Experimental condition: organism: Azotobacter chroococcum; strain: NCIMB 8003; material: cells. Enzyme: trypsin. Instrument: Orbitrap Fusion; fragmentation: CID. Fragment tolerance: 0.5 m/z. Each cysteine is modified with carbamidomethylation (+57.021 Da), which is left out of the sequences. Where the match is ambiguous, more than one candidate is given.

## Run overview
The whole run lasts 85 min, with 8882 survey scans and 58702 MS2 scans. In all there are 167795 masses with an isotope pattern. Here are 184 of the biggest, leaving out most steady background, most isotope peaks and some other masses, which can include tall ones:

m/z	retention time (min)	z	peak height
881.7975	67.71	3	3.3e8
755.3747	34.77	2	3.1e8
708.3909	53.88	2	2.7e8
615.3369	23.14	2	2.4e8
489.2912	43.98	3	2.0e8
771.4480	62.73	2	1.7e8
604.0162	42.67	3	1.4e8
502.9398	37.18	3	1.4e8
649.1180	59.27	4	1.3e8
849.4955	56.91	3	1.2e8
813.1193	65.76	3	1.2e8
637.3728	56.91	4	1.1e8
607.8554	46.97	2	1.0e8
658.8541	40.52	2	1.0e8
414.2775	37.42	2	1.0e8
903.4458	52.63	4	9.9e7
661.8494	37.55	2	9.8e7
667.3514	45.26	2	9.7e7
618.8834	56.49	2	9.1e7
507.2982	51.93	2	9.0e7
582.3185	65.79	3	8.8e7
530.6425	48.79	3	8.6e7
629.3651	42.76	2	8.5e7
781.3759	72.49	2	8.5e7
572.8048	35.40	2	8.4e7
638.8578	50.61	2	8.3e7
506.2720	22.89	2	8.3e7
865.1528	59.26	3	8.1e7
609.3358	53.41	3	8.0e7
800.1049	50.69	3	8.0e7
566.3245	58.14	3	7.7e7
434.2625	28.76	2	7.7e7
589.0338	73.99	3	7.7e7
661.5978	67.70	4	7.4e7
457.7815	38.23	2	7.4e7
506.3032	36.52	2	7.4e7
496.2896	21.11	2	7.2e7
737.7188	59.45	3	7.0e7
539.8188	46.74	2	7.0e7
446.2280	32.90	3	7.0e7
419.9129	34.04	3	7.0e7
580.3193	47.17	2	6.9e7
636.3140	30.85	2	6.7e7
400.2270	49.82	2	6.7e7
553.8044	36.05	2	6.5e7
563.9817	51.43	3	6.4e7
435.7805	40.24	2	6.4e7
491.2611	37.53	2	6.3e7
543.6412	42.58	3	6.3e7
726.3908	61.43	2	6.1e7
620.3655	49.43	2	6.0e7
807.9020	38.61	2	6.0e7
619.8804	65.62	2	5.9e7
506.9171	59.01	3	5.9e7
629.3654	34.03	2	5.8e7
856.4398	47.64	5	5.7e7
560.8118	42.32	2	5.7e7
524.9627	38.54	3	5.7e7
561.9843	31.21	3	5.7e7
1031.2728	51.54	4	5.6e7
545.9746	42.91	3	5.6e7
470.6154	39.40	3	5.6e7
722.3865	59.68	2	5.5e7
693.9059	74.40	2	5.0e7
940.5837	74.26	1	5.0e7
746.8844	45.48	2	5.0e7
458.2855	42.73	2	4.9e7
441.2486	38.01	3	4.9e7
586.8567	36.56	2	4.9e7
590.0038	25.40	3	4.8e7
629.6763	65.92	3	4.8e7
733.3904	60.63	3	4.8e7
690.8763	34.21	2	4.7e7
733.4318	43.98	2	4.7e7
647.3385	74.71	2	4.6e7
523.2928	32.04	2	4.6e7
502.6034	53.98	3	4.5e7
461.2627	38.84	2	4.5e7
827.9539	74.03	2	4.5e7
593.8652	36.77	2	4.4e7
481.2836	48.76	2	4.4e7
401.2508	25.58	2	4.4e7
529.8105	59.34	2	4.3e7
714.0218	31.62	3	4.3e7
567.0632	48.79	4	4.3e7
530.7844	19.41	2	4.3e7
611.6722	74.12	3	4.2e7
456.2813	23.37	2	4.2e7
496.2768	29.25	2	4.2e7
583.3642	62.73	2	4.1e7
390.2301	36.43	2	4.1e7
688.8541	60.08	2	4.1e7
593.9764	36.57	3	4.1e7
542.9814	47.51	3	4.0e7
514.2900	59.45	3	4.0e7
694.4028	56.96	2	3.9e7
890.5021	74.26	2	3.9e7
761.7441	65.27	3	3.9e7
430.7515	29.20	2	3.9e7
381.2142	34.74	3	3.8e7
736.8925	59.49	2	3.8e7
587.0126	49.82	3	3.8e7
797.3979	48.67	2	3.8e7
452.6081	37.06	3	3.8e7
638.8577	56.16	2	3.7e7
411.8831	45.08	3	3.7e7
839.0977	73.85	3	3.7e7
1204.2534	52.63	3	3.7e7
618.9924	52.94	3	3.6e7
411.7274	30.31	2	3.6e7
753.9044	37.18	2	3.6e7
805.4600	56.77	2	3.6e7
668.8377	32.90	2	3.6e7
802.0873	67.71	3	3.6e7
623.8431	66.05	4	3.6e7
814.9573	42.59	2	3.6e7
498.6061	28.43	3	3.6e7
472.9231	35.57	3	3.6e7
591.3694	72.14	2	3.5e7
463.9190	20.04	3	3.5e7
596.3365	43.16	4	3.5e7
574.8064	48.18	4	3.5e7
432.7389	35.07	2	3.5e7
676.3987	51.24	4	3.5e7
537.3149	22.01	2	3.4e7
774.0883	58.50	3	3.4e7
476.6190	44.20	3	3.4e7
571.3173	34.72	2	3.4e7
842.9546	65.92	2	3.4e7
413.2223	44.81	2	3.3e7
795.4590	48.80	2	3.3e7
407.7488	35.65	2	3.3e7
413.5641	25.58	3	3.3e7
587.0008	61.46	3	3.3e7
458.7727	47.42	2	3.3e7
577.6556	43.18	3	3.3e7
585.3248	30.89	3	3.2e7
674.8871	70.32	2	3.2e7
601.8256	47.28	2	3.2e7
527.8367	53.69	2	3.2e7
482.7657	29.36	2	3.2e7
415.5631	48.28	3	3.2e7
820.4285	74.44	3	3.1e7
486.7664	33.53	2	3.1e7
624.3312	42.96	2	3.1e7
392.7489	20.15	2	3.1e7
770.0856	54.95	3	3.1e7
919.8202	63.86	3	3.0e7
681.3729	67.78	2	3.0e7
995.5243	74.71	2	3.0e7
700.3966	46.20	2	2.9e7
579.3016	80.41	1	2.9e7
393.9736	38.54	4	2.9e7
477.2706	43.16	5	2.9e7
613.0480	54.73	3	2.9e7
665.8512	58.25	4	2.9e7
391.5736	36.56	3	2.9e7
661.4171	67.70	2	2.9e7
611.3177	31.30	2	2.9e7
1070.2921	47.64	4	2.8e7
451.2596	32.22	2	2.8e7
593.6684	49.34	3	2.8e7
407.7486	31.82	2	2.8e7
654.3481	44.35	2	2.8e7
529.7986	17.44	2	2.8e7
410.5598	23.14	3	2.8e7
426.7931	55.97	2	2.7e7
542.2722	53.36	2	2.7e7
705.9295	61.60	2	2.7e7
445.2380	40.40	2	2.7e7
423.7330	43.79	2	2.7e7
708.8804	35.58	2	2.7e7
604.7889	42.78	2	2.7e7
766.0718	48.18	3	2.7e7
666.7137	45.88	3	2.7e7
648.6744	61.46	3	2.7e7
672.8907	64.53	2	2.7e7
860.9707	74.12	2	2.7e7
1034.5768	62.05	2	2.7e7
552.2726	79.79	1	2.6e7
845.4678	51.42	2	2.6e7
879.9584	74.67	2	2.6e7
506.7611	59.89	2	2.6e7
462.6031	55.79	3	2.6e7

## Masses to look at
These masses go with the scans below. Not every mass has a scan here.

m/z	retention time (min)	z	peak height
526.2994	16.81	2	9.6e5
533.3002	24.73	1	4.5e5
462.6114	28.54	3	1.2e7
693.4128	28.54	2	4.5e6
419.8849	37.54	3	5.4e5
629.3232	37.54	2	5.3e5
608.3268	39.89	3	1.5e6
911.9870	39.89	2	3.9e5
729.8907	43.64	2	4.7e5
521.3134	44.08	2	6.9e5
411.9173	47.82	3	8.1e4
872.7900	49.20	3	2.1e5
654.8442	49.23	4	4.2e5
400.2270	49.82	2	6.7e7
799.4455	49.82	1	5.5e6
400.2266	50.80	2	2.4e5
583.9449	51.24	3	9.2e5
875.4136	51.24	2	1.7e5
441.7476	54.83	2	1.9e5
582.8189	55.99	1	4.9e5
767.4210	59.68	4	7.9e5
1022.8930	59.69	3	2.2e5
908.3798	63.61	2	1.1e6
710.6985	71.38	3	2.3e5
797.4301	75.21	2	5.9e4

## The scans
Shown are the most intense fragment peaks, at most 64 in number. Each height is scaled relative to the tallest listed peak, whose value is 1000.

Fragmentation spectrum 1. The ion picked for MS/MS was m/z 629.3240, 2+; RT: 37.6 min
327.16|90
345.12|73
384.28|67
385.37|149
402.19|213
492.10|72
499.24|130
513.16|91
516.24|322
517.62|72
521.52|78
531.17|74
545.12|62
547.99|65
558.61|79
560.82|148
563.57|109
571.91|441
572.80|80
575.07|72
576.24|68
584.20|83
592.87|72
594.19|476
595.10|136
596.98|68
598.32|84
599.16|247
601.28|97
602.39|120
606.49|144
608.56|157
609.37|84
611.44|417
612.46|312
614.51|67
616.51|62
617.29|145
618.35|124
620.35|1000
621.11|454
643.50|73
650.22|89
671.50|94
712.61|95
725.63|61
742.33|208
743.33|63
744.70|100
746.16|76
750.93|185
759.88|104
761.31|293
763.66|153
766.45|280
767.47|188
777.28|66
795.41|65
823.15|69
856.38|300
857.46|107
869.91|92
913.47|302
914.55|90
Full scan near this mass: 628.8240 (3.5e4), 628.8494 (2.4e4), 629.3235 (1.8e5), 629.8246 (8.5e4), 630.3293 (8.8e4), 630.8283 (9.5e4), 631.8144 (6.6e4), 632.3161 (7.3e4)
Leading candidate: DTQFHINPTGK
Confidence: very high
Fragment assignments:
b3-H2O 327.16
b3 345.12
y4 402.19
b4 492.10
y5-NH3 499.24
y5 516.24
y10(2+) 571.91
a5 601.28
precursor-H2O(2+) 620.35
b6 742.33
b6 13C 743.33
y7 766.45
b7 856.38
b7 13C 857.46
y8 913.47
y8 13C 914.55

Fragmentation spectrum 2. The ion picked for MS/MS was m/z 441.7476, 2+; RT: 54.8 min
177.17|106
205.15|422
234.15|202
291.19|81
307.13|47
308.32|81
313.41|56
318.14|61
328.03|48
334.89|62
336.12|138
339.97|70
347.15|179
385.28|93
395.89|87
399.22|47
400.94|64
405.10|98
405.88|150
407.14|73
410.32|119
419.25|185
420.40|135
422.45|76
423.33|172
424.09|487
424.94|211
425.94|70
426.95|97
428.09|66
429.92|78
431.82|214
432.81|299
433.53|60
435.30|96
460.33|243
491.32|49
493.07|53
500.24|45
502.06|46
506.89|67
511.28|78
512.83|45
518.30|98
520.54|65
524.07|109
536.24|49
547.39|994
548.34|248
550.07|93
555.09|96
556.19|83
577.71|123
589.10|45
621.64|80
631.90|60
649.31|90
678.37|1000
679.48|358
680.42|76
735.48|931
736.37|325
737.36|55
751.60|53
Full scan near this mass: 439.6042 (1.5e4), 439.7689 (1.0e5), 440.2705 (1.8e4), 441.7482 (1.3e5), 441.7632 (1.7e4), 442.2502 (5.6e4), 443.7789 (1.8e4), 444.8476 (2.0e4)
Leading candidate: FGMSLLSK
Confidence: very high
Fragment assignments:
a2 177.17
b2 205.15
y2 234.15
b3-H2O 318.14
b3 336.12
y3 347.15
b4-H2O 405.10
precursor-H2O(2+) 432.81
y4 460.33
b5-H2O 518.30
b5 536.24
y5 547.39
y5 13C 548.34
b6 649.31
y6 678.37
y6 13C 679.48
y7 735.48

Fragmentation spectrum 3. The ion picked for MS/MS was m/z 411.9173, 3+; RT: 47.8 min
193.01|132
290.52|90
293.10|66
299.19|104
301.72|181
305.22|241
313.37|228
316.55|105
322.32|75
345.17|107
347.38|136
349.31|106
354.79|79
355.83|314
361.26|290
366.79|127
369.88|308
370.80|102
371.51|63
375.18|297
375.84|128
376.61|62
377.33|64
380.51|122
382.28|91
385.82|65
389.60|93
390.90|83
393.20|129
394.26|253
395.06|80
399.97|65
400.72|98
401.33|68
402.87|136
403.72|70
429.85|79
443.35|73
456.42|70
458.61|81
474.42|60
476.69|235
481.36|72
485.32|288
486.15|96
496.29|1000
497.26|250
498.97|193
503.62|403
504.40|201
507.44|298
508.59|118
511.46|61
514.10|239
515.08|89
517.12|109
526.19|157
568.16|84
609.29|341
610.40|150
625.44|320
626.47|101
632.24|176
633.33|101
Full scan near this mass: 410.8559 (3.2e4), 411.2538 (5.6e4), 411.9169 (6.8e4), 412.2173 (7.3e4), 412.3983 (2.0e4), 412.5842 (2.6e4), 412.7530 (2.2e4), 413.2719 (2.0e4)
Leading candidate: VKLGQVLFSDK
Confidence: moderate
Fragment assignments:
y5(2+) 305.22
b6(2+) or a3 313.37
y3 349.31
y6(2+) 354.79
b7(2+) 369.88
b8(2+) 443.35
y4 496.29
y4 13C 497.26
y9(2+) 503.62
b5 526.19
y10(2+) 568.16
y5 609.29
y5 13C 610.40
b6 625.44
b6 13C 626.47

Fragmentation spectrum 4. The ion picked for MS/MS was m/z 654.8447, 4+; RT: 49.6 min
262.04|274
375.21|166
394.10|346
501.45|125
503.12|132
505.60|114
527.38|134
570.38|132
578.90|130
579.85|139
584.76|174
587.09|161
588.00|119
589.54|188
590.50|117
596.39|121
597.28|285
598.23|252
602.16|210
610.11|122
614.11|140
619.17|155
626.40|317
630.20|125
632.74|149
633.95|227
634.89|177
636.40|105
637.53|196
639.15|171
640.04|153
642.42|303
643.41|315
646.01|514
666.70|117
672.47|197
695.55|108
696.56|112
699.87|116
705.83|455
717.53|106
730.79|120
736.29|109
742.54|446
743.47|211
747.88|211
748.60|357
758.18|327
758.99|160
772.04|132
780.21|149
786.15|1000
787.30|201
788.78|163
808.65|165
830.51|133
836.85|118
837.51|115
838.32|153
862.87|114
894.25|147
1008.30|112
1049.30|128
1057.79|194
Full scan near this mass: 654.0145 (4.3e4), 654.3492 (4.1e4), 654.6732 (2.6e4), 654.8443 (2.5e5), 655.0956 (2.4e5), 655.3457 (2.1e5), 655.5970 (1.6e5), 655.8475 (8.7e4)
Leading candidate: NM[Oxidation]IQVDLNGTTLQYPVKSAHGASR
Confidence: very high
Fragment assignments:
y2 or b2 262.04
b3 375.21
b4 503.12
y5 527.38
b5 602.16
y14(2+) 758.18
y22(3+) or b22(3+) 786.15
y15(2+) 808.65
b7 830.51
y16(2+) 836.85
y19(2+) 1008.30
y20(2+) 1057.79

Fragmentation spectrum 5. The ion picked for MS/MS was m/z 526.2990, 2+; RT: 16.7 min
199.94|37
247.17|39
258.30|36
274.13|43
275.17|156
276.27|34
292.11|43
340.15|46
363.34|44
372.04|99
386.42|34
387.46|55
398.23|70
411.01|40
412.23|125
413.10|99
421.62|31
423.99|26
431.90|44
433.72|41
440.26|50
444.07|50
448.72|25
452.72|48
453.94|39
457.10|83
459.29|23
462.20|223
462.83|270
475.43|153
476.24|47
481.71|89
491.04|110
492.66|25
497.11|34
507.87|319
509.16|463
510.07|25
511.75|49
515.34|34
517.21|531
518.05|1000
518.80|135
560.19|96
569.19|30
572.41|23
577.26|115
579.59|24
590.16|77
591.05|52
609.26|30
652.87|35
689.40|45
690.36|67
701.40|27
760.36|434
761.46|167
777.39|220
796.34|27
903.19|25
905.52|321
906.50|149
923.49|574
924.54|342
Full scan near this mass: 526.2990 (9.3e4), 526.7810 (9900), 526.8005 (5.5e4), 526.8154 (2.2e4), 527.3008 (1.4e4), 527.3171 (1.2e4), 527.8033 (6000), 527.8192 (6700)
Leading candidate: KYAVDAEKK
Confidence: very high
Fragment assignments:
b2-H2O 274.13
y2 275.17
b2 292.11
b4 462.20
y4 475.43
y4 13C 476.24
precursor-H2O(2+) 517.21
b5-NH3 560.19
b5 577.26
y6 689.40
y7 760.36
y7 13C 761.46
b7 777.39
b8 905.52
b8 13C 906.50
y8 923.49
y8 13C 924.54

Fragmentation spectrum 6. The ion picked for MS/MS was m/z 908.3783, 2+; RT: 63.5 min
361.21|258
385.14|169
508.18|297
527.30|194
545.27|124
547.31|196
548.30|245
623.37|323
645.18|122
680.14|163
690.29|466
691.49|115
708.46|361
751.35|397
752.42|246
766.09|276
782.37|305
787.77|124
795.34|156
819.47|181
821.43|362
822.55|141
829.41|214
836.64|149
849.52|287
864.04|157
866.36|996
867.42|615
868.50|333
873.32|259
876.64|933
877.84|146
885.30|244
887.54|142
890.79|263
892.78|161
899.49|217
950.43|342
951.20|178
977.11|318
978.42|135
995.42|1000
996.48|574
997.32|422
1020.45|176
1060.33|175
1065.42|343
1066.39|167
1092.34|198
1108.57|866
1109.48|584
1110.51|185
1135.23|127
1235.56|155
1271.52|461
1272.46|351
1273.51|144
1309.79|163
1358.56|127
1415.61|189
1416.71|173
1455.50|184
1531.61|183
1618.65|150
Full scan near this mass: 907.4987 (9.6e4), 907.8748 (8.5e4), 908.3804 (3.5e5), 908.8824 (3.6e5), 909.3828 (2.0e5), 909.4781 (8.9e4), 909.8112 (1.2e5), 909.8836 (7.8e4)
Leading candidate: no confident match

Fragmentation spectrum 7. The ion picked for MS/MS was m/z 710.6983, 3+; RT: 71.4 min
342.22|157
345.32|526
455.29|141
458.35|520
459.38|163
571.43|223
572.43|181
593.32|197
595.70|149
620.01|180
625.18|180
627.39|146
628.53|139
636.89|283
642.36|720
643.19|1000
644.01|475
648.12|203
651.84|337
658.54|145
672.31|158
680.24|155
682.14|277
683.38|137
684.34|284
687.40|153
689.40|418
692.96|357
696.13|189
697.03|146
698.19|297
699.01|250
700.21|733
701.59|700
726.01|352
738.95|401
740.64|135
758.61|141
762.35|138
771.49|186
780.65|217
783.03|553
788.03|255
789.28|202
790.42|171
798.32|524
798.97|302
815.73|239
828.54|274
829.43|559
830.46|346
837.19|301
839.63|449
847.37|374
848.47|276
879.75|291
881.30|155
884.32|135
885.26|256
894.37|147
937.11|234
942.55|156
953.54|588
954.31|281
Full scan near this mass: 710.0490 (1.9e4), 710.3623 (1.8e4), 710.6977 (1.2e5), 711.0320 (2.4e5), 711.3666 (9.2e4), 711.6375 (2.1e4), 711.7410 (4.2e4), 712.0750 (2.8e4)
Leading candidate: YM[Oxidation]HQLGTPEDLEELLAVR
Confidence: very high
Fragment assignments:
y3 345.32
y4 458.35
y4 13C 459.38
y5 571.43
y11(2+) 642.36
b5-NH3 672.31
b5 689.40
y12(2+) 692.96
y6 700.21
b13(2+) 780.65
y7 829.43
y7 13C 830.46
b14(2+) 837.19
b7 847.37
y8 942.55

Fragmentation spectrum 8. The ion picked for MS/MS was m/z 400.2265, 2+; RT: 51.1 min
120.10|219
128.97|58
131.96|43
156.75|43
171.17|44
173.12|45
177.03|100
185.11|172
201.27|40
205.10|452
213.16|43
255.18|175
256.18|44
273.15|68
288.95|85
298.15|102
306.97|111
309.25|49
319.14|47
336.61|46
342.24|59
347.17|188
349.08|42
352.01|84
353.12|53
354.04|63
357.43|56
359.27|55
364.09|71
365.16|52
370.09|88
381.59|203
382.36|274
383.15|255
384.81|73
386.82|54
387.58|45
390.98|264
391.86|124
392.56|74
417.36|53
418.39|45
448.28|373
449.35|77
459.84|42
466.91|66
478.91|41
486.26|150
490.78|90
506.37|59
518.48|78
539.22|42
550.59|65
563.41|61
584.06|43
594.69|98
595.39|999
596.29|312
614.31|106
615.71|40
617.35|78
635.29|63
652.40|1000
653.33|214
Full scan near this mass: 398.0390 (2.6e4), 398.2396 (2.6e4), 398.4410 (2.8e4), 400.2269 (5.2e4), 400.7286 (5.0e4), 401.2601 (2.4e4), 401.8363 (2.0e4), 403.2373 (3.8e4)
Leading candidate: FGFTSLK
Confidence: very high
Fragment assignments:
a2 177.03
b2 205.10
y5(2+) 298.15
y3 347.17
y4 448.28
y4 13C 449.35
y5 595.39
y5 13C 596.29
y6 652.40

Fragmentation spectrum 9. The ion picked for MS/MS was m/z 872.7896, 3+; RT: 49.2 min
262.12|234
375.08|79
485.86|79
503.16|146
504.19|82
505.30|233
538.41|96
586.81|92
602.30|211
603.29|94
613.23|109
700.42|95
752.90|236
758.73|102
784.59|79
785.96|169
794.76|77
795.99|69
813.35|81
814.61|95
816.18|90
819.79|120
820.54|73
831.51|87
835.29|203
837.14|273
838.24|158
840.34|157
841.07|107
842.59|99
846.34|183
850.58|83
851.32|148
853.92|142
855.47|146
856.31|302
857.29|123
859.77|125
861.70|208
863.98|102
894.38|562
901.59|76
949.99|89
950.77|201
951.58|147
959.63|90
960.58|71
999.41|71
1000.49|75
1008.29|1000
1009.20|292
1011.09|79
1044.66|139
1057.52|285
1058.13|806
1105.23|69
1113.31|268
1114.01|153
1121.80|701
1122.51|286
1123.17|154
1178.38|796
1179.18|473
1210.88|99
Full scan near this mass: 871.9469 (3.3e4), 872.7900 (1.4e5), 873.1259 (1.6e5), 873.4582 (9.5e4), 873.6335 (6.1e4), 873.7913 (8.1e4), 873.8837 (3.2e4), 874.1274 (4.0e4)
Same neutral mass as scan 4, at another charge and at about the same time. Shared peaks include scan 4's b3, b4, b5, y16(2+), y19(2+) and y20(2+).
Leading candidate: NM[Oxidation]IQVDLNGTTLQYPVKSAHGASR
Confidence: very high
Fragment assignments:
y2 or b2 262.12
b3 375.08
b4 503.16
y10(2+) 505.30
y11(2+) 586.81
b5 602.30
b5 13C 603.29
y22(3+) or b22(3+) 785.96
y8 813.35
y16(2+) 837.14
y17(2+) 894.38
y18(2+) 950.77
y19(2+) 1008.29
y20(2+) 1057.52
b20-H2O(2+) 1105.23
b20(2+) 1114.01
y21(2+) 1121.80
y22(2+) or b22(2+) 1178.38

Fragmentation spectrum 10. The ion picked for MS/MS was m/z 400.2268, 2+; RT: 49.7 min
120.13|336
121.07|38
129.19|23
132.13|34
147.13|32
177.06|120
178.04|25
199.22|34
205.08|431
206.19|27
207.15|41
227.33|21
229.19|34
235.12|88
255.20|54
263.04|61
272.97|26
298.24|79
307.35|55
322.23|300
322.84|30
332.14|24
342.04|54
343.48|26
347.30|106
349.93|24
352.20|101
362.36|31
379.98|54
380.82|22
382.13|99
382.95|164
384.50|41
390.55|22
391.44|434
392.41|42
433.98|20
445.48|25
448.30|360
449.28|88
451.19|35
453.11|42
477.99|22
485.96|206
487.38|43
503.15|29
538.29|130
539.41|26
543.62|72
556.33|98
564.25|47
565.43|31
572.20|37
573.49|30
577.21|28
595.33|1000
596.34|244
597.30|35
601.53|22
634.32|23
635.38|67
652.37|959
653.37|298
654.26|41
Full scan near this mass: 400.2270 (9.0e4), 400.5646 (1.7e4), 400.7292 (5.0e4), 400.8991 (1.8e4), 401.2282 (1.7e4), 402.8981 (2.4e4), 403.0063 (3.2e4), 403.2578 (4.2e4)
The same precursor as scan 8. The peaks in common include that scan's b2, y3, y4, y5 and y6.
Leading candidate: FGFTSLK
Confidence: very high
Fragment assignments:
y1 147.13
a2 177.06
b2 205.08
y3 347.30
b3 352.20
precursor-H2O(2+) 391.44
y4 448.30
y4 13C 449.28
y5 595.33
y5 13C 596.34
y6 652.37
b6 653.37
b6 13C 654.26

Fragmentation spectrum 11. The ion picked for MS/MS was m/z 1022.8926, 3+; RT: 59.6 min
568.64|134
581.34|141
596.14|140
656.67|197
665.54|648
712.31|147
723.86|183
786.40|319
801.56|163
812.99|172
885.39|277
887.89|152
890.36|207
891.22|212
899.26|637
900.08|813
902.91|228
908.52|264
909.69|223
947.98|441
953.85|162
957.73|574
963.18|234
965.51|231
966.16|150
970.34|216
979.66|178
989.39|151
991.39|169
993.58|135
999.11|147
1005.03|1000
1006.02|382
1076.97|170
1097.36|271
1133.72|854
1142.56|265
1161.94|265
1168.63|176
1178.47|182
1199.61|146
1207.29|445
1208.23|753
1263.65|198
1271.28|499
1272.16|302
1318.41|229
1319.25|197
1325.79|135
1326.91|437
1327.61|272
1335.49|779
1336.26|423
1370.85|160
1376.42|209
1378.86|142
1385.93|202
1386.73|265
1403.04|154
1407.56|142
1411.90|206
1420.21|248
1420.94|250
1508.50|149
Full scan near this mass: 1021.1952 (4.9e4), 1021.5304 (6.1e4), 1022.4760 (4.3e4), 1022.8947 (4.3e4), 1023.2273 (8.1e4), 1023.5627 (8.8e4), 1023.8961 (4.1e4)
Leading candidate: VQAVQQFGGNIKPEQLPANLFQEQARR
Confidence: high
Fragment assignments:
y9(2+) 581.34
y11(2+) 665.54
y13(2+) 786.40
b7 801.56
b15(2+) 812.99
y15(2+) 899.26
b18(2+) 953.85
y16(2+) 963.18
y18(2+) 1076.97
y20(2+) 1133.72
b11 1142.56
y21(2+) 1207.29
y22(2+) 1271.28
y23(2+) 1335.49
y25(2+) 1420.21

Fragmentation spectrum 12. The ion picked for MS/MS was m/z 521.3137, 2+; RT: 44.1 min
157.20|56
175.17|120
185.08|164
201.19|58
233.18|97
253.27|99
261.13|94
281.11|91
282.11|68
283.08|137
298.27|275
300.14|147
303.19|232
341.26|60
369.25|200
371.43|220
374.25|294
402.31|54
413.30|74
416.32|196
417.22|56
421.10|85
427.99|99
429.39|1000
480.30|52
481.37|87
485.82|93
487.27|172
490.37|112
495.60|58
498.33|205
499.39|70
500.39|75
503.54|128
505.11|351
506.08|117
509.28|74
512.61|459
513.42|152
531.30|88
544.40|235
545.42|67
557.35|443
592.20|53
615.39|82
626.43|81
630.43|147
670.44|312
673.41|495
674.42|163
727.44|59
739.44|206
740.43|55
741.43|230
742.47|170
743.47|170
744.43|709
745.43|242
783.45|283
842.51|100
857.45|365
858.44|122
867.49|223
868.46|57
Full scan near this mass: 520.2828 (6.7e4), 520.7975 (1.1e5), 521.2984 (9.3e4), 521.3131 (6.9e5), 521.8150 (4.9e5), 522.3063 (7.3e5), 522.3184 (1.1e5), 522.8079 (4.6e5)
Leading candidate: ALLAEQLQR
Confidence: very high
Fragment assignments:
y1 175.17
b2 185.08
b3 298.27
y2 303.19
a4 341.26
b4 369.25
y3 416.32
y3 13C 417.22
y7(2+) 429.39
b5-H2O 480.30
y8(2+) 485.82
b5 498.33
b5 13C 499.39
precursor-H2O(2+) 512.61
y4 544.40
y4 13C 545.42
b6 626.43
y5 673.41
y5 13C 674.42
y6-NH3 727.44
b7 739.44
b7 13C 740.43
y6 744.43
y6 13C 745.43
y7 857.45
y7 13C 858.44
b8 867.49
b8 13C 868.46

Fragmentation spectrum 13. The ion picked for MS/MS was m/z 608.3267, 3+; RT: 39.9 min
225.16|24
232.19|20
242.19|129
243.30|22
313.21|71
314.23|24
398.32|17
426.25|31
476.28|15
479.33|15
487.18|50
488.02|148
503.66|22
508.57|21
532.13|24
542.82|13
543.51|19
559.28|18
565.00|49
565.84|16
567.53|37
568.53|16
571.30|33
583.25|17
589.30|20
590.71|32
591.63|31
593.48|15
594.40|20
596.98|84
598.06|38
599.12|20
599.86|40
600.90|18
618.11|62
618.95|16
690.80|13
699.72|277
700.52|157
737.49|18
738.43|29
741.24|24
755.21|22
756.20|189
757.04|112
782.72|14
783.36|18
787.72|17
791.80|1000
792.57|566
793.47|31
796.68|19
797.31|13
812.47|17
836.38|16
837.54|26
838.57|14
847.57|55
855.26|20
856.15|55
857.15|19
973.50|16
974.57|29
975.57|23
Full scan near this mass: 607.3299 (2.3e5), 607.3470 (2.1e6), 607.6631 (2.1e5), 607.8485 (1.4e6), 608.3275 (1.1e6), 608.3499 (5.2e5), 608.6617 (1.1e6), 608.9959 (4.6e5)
Leading candidate: IQALYTATATATGGRDGR
Confidence: very high
Fragment assignments:
b2-NH3 225.16
b2 242.19
b3 313.21
b4 426.25
y12(2+) 567.53
b5-H2O 571.30
b5 589.30
y13(2+) 618.11
y14(2+) 699.72
y15(2+) 756.20
y16(2+) 791.80

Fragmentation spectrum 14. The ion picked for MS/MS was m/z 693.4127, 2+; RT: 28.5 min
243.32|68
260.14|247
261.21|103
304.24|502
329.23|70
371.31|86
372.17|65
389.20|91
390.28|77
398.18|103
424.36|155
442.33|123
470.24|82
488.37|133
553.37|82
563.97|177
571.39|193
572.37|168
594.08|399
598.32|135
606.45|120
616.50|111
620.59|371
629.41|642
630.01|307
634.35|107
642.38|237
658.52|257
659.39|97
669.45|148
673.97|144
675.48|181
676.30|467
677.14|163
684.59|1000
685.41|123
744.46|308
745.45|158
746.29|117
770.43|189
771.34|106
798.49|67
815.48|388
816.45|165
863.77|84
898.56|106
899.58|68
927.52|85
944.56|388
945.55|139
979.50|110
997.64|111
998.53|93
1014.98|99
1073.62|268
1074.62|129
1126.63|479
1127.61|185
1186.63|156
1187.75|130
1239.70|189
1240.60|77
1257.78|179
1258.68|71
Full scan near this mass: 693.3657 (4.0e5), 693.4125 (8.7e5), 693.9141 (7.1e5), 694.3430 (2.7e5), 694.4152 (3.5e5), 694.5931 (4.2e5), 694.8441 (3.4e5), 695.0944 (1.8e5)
Leading candidate: KALEEAGAKVELK
Confidence: very high
Fragment assignments:
y2-NH3 243.32
y2 260.14
y3 389.20
b4-H2O 424.36
b4 442.33
y4 488.37
b5-H2O 553.37
b11(2+) 563.97
b5 571.39
y11(2+) 594.08
y5 616.50
b12(2+) or y12-H2O(2+) 620.59
y12(2+) 629.41
b6 642.38
y6-H2O 669.45
precursor-H2O(2+) 684.59
y7 744.46
y7 13C 745.45
b8 770.43
b8 13C 771.34
y8-NH3 798.49
y8 815.48
y8 13C 816.45
b9 898.56
b9 13C 899.58
y9-NH3 927.52
y9 944.56
y9 13C 945.55
b10-H2O 979.50
b10 997.64
y10 1073.62
y10 13C 1074.62
b11 1126.63
b11 13C 1127.61
y11 1186.63
y11 13C 1187.75
b12 1239.70
y12 1257.78
y12 13C 1258.68

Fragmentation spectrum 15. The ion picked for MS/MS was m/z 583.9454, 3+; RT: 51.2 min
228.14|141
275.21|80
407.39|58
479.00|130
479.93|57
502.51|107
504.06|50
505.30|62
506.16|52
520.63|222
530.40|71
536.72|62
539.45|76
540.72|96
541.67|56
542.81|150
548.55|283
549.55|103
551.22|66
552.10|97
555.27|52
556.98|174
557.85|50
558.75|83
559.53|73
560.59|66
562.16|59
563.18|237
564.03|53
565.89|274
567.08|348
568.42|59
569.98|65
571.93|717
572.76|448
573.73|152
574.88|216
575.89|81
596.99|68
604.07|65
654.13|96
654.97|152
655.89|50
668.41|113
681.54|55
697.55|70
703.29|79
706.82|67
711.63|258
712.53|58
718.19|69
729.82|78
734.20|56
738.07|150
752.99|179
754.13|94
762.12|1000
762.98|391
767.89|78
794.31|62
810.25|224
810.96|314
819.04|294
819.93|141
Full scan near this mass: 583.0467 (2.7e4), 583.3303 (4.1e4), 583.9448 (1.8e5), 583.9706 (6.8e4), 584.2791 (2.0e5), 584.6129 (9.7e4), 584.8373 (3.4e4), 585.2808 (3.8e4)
Leading candidate: LNTDDYYNFVDDKK
Confidence: very high
Fragment assignments:
b2 228.14
y2 275.21
y4 505.30
y10(2+) 654.13
y11(2+) 711.63
y12-H2O(2+) 752.99
y12(2+) 762.12
y13(2+) 819.04

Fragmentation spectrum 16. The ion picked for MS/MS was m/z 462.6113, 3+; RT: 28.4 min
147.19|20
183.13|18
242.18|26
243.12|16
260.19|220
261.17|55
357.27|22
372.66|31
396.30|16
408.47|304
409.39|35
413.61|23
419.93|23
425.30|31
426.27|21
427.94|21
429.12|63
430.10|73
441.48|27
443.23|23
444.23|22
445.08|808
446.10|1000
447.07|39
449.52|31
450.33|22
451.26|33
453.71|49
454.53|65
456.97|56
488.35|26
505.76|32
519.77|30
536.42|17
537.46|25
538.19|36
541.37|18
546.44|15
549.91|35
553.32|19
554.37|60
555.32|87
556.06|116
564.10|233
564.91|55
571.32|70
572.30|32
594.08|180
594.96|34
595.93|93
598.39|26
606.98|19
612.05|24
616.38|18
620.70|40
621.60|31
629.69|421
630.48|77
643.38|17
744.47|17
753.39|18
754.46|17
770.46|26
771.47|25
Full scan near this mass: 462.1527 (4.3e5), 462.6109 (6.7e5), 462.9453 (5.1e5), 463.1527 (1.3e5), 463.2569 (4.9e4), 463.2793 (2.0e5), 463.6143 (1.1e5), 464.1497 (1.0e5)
The same neutral mass as scan 14, in a different charge state and at about the same time. Shared peaks include scan 14's b5, b8, b11(2+), y2, y4, y7, y11(2+) and y12(2+).
Leading candidate: KALEEAGAKVELK
Confidence: very high
Fragment assignments:
y2 260.19
y8(2+) 408.47
y4 488.35
y10(2+) 537.46
b11(2+) 564.10
b5 571.32
b5 13C 572.30
y11(2+) 594.08
y5-H2O 598.39
y12(2+) 629.69
y7 744.47
b8 770.46

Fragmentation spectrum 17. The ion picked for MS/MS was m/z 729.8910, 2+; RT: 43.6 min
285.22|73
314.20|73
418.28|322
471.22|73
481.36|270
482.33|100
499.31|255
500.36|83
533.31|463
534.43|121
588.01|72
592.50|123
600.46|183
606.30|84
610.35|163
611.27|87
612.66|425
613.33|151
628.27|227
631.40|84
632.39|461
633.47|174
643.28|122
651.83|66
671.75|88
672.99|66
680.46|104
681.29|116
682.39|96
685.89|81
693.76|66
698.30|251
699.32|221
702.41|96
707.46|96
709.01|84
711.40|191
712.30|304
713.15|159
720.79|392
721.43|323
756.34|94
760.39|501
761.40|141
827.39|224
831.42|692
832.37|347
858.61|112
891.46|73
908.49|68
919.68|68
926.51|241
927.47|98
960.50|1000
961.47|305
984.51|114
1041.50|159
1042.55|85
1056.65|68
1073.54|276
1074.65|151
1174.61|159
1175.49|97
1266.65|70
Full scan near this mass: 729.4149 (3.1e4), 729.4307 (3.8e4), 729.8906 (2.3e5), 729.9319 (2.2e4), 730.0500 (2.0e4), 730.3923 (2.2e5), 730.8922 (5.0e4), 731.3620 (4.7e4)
Leading candidate: VGQTLEAQVDGSVR
Confidence: very high
Fragment assignments:
b3 285.22
y4 418.28
a5 471.22
b5-H2O 481.36
b5 499.31
b5 13C 500.36
y5 533.31
y5 13C 534.43
y11(2+) 588.01
b6-H2O 610.35
b6 628.27
y6 632.39
y6 13C 633.47
y12(2+) 651.83
y13(2+) 680.46
b7-H2O 681.29
precursor-H2O(2+) 720.79
y7 760.39
y7 13C 761.40
b8 827.39
y8 831.42
y8 13C 832.37
b9-H2O 908.49
b9 926.51
b9 13C 927.47
y9 960.50
y9 13C 961.47
b10 1041.50
b10 13C 1042.55
y10-NH3 1056.65
y10 1073.54
y10 13C 1074.65
y11 1174.61
y11 13C 1175.49
b13-H2O 1266.65

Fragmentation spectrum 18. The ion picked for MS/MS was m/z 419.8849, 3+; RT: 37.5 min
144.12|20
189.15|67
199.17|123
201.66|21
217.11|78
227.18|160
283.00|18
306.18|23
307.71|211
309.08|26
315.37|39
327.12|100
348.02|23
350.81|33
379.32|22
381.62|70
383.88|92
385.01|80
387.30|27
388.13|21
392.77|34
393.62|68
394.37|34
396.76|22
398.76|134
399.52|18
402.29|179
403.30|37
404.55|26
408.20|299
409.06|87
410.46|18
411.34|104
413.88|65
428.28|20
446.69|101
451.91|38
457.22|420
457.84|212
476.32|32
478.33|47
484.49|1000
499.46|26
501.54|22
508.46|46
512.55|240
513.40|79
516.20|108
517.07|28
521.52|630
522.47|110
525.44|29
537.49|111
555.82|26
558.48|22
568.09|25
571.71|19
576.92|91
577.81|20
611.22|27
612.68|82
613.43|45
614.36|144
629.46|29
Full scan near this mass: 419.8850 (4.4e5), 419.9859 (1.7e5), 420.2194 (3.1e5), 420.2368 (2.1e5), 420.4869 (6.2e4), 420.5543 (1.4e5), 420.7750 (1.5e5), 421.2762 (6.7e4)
Leading candidate: DTQFHINPTGK
Confidence: very high
Fragment assignments:
a2 189.15
b2-H2O 199.17
b2 217.11
b3-H2O 327.12
y7(2+) 383.88
y4 402.29
y4 13C 403.30
y8(2+) 457.22
y5 516.20
y5 13C 517.07
y9(2+) 521.52

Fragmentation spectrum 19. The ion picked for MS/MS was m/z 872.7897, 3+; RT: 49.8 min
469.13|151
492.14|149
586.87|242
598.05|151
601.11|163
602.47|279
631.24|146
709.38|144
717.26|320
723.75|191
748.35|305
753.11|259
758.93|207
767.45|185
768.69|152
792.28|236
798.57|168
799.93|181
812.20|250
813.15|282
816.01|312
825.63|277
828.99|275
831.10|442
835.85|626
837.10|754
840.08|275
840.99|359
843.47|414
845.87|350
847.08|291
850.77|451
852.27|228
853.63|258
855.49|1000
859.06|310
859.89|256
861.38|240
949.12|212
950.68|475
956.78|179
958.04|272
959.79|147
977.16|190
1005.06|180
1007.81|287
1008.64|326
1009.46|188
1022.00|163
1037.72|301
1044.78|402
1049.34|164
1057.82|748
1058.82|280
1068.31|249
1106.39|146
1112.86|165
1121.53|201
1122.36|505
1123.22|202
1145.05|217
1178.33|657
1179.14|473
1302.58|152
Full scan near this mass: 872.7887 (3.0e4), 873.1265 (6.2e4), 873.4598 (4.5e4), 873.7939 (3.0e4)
The same precursor as scan 9. Shared peaks include that scan's y11(2+), y16(2+), y18(2+), y20(2+) and y21(2+).
Leading candidate: NM[Oxidation]IQVDLNGTTLQYPVKSAHGASR
Confidence: high
Fragment assignments:
y11(2+) 586.87
b6 717.26
y21(3+) 748.35
y16(2+) 837.10
y18(2+) 950.68
y20(2+) 1057.82
y21(2+) 1121.53
y22(2+) or b22(2+) 1178.33

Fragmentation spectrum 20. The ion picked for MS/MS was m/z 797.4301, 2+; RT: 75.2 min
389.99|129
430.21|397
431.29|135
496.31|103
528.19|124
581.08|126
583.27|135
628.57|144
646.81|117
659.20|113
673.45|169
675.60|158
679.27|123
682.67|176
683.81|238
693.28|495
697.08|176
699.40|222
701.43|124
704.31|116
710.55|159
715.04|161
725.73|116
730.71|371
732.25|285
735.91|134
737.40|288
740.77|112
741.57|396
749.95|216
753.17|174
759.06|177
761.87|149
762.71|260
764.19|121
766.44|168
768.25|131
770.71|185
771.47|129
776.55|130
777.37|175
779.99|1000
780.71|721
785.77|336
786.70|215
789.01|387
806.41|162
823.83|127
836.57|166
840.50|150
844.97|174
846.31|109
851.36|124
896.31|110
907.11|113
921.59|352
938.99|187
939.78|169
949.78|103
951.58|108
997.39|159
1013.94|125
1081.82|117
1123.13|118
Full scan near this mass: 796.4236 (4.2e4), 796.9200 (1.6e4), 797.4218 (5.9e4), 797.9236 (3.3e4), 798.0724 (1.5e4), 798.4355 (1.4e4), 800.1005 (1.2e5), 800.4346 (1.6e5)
Leading candidate: unidentified

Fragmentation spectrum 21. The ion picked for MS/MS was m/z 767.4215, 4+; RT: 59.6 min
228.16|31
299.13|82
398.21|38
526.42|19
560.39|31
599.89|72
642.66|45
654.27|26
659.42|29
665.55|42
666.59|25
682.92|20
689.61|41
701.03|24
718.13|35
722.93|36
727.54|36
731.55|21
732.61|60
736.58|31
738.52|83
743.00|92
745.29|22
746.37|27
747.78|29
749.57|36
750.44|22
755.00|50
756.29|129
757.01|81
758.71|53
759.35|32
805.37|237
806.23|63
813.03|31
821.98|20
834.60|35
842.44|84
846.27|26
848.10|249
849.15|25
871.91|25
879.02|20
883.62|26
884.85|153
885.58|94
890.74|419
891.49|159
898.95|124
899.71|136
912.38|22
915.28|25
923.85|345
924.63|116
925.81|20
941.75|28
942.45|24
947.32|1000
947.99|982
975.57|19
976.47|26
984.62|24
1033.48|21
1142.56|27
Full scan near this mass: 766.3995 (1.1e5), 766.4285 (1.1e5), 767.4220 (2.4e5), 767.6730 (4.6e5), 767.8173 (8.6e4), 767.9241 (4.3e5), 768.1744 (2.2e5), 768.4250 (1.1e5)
The same neutral mass as scan 11, at another charge and at about the same time. Shared peaks include scan 11's b11, b15(2+) and y15(2+).
Leading candidate: VQAVQQFGGNIKPEQLPANLFQEQARR
Confidence: very high
Fragment assignments:
b2 228.16
b3 299.13
b4 398.21
b5 526.42
b6 654.27
y5 659.42
y20(3+) 756.29
y21(3+) 805.37
b15(2+) 813.03
y22(3+) 848.10
y23-H2O(3+) or y23-NH3(3+) 884.85
y23(3+) 890.74
y15(2+) 898.95
y24(3+) 923.85
y25(3+) 947.32
b11 1142.56

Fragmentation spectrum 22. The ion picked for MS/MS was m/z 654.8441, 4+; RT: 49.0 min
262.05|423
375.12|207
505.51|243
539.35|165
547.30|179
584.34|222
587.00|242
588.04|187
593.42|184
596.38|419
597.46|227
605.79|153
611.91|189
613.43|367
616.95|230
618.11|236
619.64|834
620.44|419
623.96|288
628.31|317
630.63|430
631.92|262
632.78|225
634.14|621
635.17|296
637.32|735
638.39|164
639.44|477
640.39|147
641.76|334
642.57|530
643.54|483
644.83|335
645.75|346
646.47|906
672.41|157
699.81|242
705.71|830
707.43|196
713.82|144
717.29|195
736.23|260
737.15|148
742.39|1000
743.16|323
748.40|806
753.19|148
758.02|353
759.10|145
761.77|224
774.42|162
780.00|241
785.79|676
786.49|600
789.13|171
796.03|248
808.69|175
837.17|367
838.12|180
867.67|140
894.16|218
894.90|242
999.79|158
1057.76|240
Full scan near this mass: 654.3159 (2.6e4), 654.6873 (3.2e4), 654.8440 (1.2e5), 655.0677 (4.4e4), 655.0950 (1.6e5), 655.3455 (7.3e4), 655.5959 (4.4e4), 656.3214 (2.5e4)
Same neutral mass as scan 19, at another charge. The peaks in common include scan 19's b6, y11(2+), y16(2+), y20(2+) and y21(3+).
Leading candidate: NM[Oxidation]IQVDLNGTTLQYPVKSAHGASR
Confidence: very high
Fragment assignments:
y2 or b2 262.05
b3 375.12
y10(2+) 505.51
b5-H2O 584.34
y11(2+) 587.00
y17(3+) 596.38
y18(3+) 634.14
y20(3+) 705.71
y13(2+) 707.43
b6 717.29
y21(3+) 748.40
y14(2+) 758.02
y22(3+) or b22(3+) 785.79
y15(2+) 808.69
y16(2+) 837.17
y17(2+) 894.16
y20(2+) 1057.76

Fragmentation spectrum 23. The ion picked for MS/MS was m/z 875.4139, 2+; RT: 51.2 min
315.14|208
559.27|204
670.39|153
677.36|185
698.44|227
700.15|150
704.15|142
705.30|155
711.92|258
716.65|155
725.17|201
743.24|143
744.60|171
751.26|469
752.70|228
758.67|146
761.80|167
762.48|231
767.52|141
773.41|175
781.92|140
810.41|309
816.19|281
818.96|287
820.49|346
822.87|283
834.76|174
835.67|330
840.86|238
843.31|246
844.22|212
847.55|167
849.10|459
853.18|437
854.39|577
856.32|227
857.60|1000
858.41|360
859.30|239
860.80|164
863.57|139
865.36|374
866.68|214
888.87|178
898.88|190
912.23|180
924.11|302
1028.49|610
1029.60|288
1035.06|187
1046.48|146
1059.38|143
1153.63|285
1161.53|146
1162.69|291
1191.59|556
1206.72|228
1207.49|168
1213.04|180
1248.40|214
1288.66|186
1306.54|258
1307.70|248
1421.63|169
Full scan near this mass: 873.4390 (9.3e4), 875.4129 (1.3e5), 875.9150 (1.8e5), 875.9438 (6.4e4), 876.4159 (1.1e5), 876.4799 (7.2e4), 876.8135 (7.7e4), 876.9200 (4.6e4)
Leading candidate: LNTDDYYNFVDDKK
Confidence: very high
Fragment assignments:
b5 559.27
b6-H2O 704.15
b6-NH3 705.30
y6 751.26
y12(2+) 761.80
y13(2+) 818.96
y7 865.36
y8 1028.49
y8 13C 1029.60
y9 1191.59
y10 1306.54
y10 13C 1307.70
y11 1421.63

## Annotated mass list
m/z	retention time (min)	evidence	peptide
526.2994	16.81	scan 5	KYAVDAEKK
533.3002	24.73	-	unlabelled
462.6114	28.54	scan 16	KALEEAGAKVELK
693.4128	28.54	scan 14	KALEEAGAKVELK
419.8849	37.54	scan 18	DTQFHINPTGK
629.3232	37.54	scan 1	DTQFHINPTGK
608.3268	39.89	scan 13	IQALYTATATATGGRDGR
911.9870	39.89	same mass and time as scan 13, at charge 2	IQALYTATATATGGRDGR
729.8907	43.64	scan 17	VGQTLEAQVDGSVR
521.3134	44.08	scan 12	ALLAEQLQR
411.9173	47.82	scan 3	VKLGQVLFSDK (uncertain)
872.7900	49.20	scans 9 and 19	NM[Oxidation]IQVDLNGTTLQYPVKSAHGASR
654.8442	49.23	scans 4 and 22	NM[Oxidation]IQVDLNGTTLQYPVKSAHGASR
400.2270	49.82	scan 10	FGFTSLK
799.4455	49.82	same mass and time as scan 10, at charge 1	FGFTSLK
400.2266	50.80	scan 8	FGFTSLK
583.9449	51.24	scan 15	LNTDDYYNFVDDKK
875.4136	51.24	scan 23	LNTDDYYNFVDDKK
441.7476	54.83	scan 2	FGMSLLSK
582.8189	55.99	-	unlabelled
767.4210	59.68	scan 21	VQAVQQFGGNIKPEQLPANLFQEQARR
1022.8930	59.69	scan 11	VQAVQQFGGNIKPEQLPANLFQEQARR
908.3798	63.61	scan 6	unlabelled
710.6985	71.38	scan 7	YM[Oxidation]HQLGTPEDLEELLAVR
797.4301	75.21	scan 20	unlabelled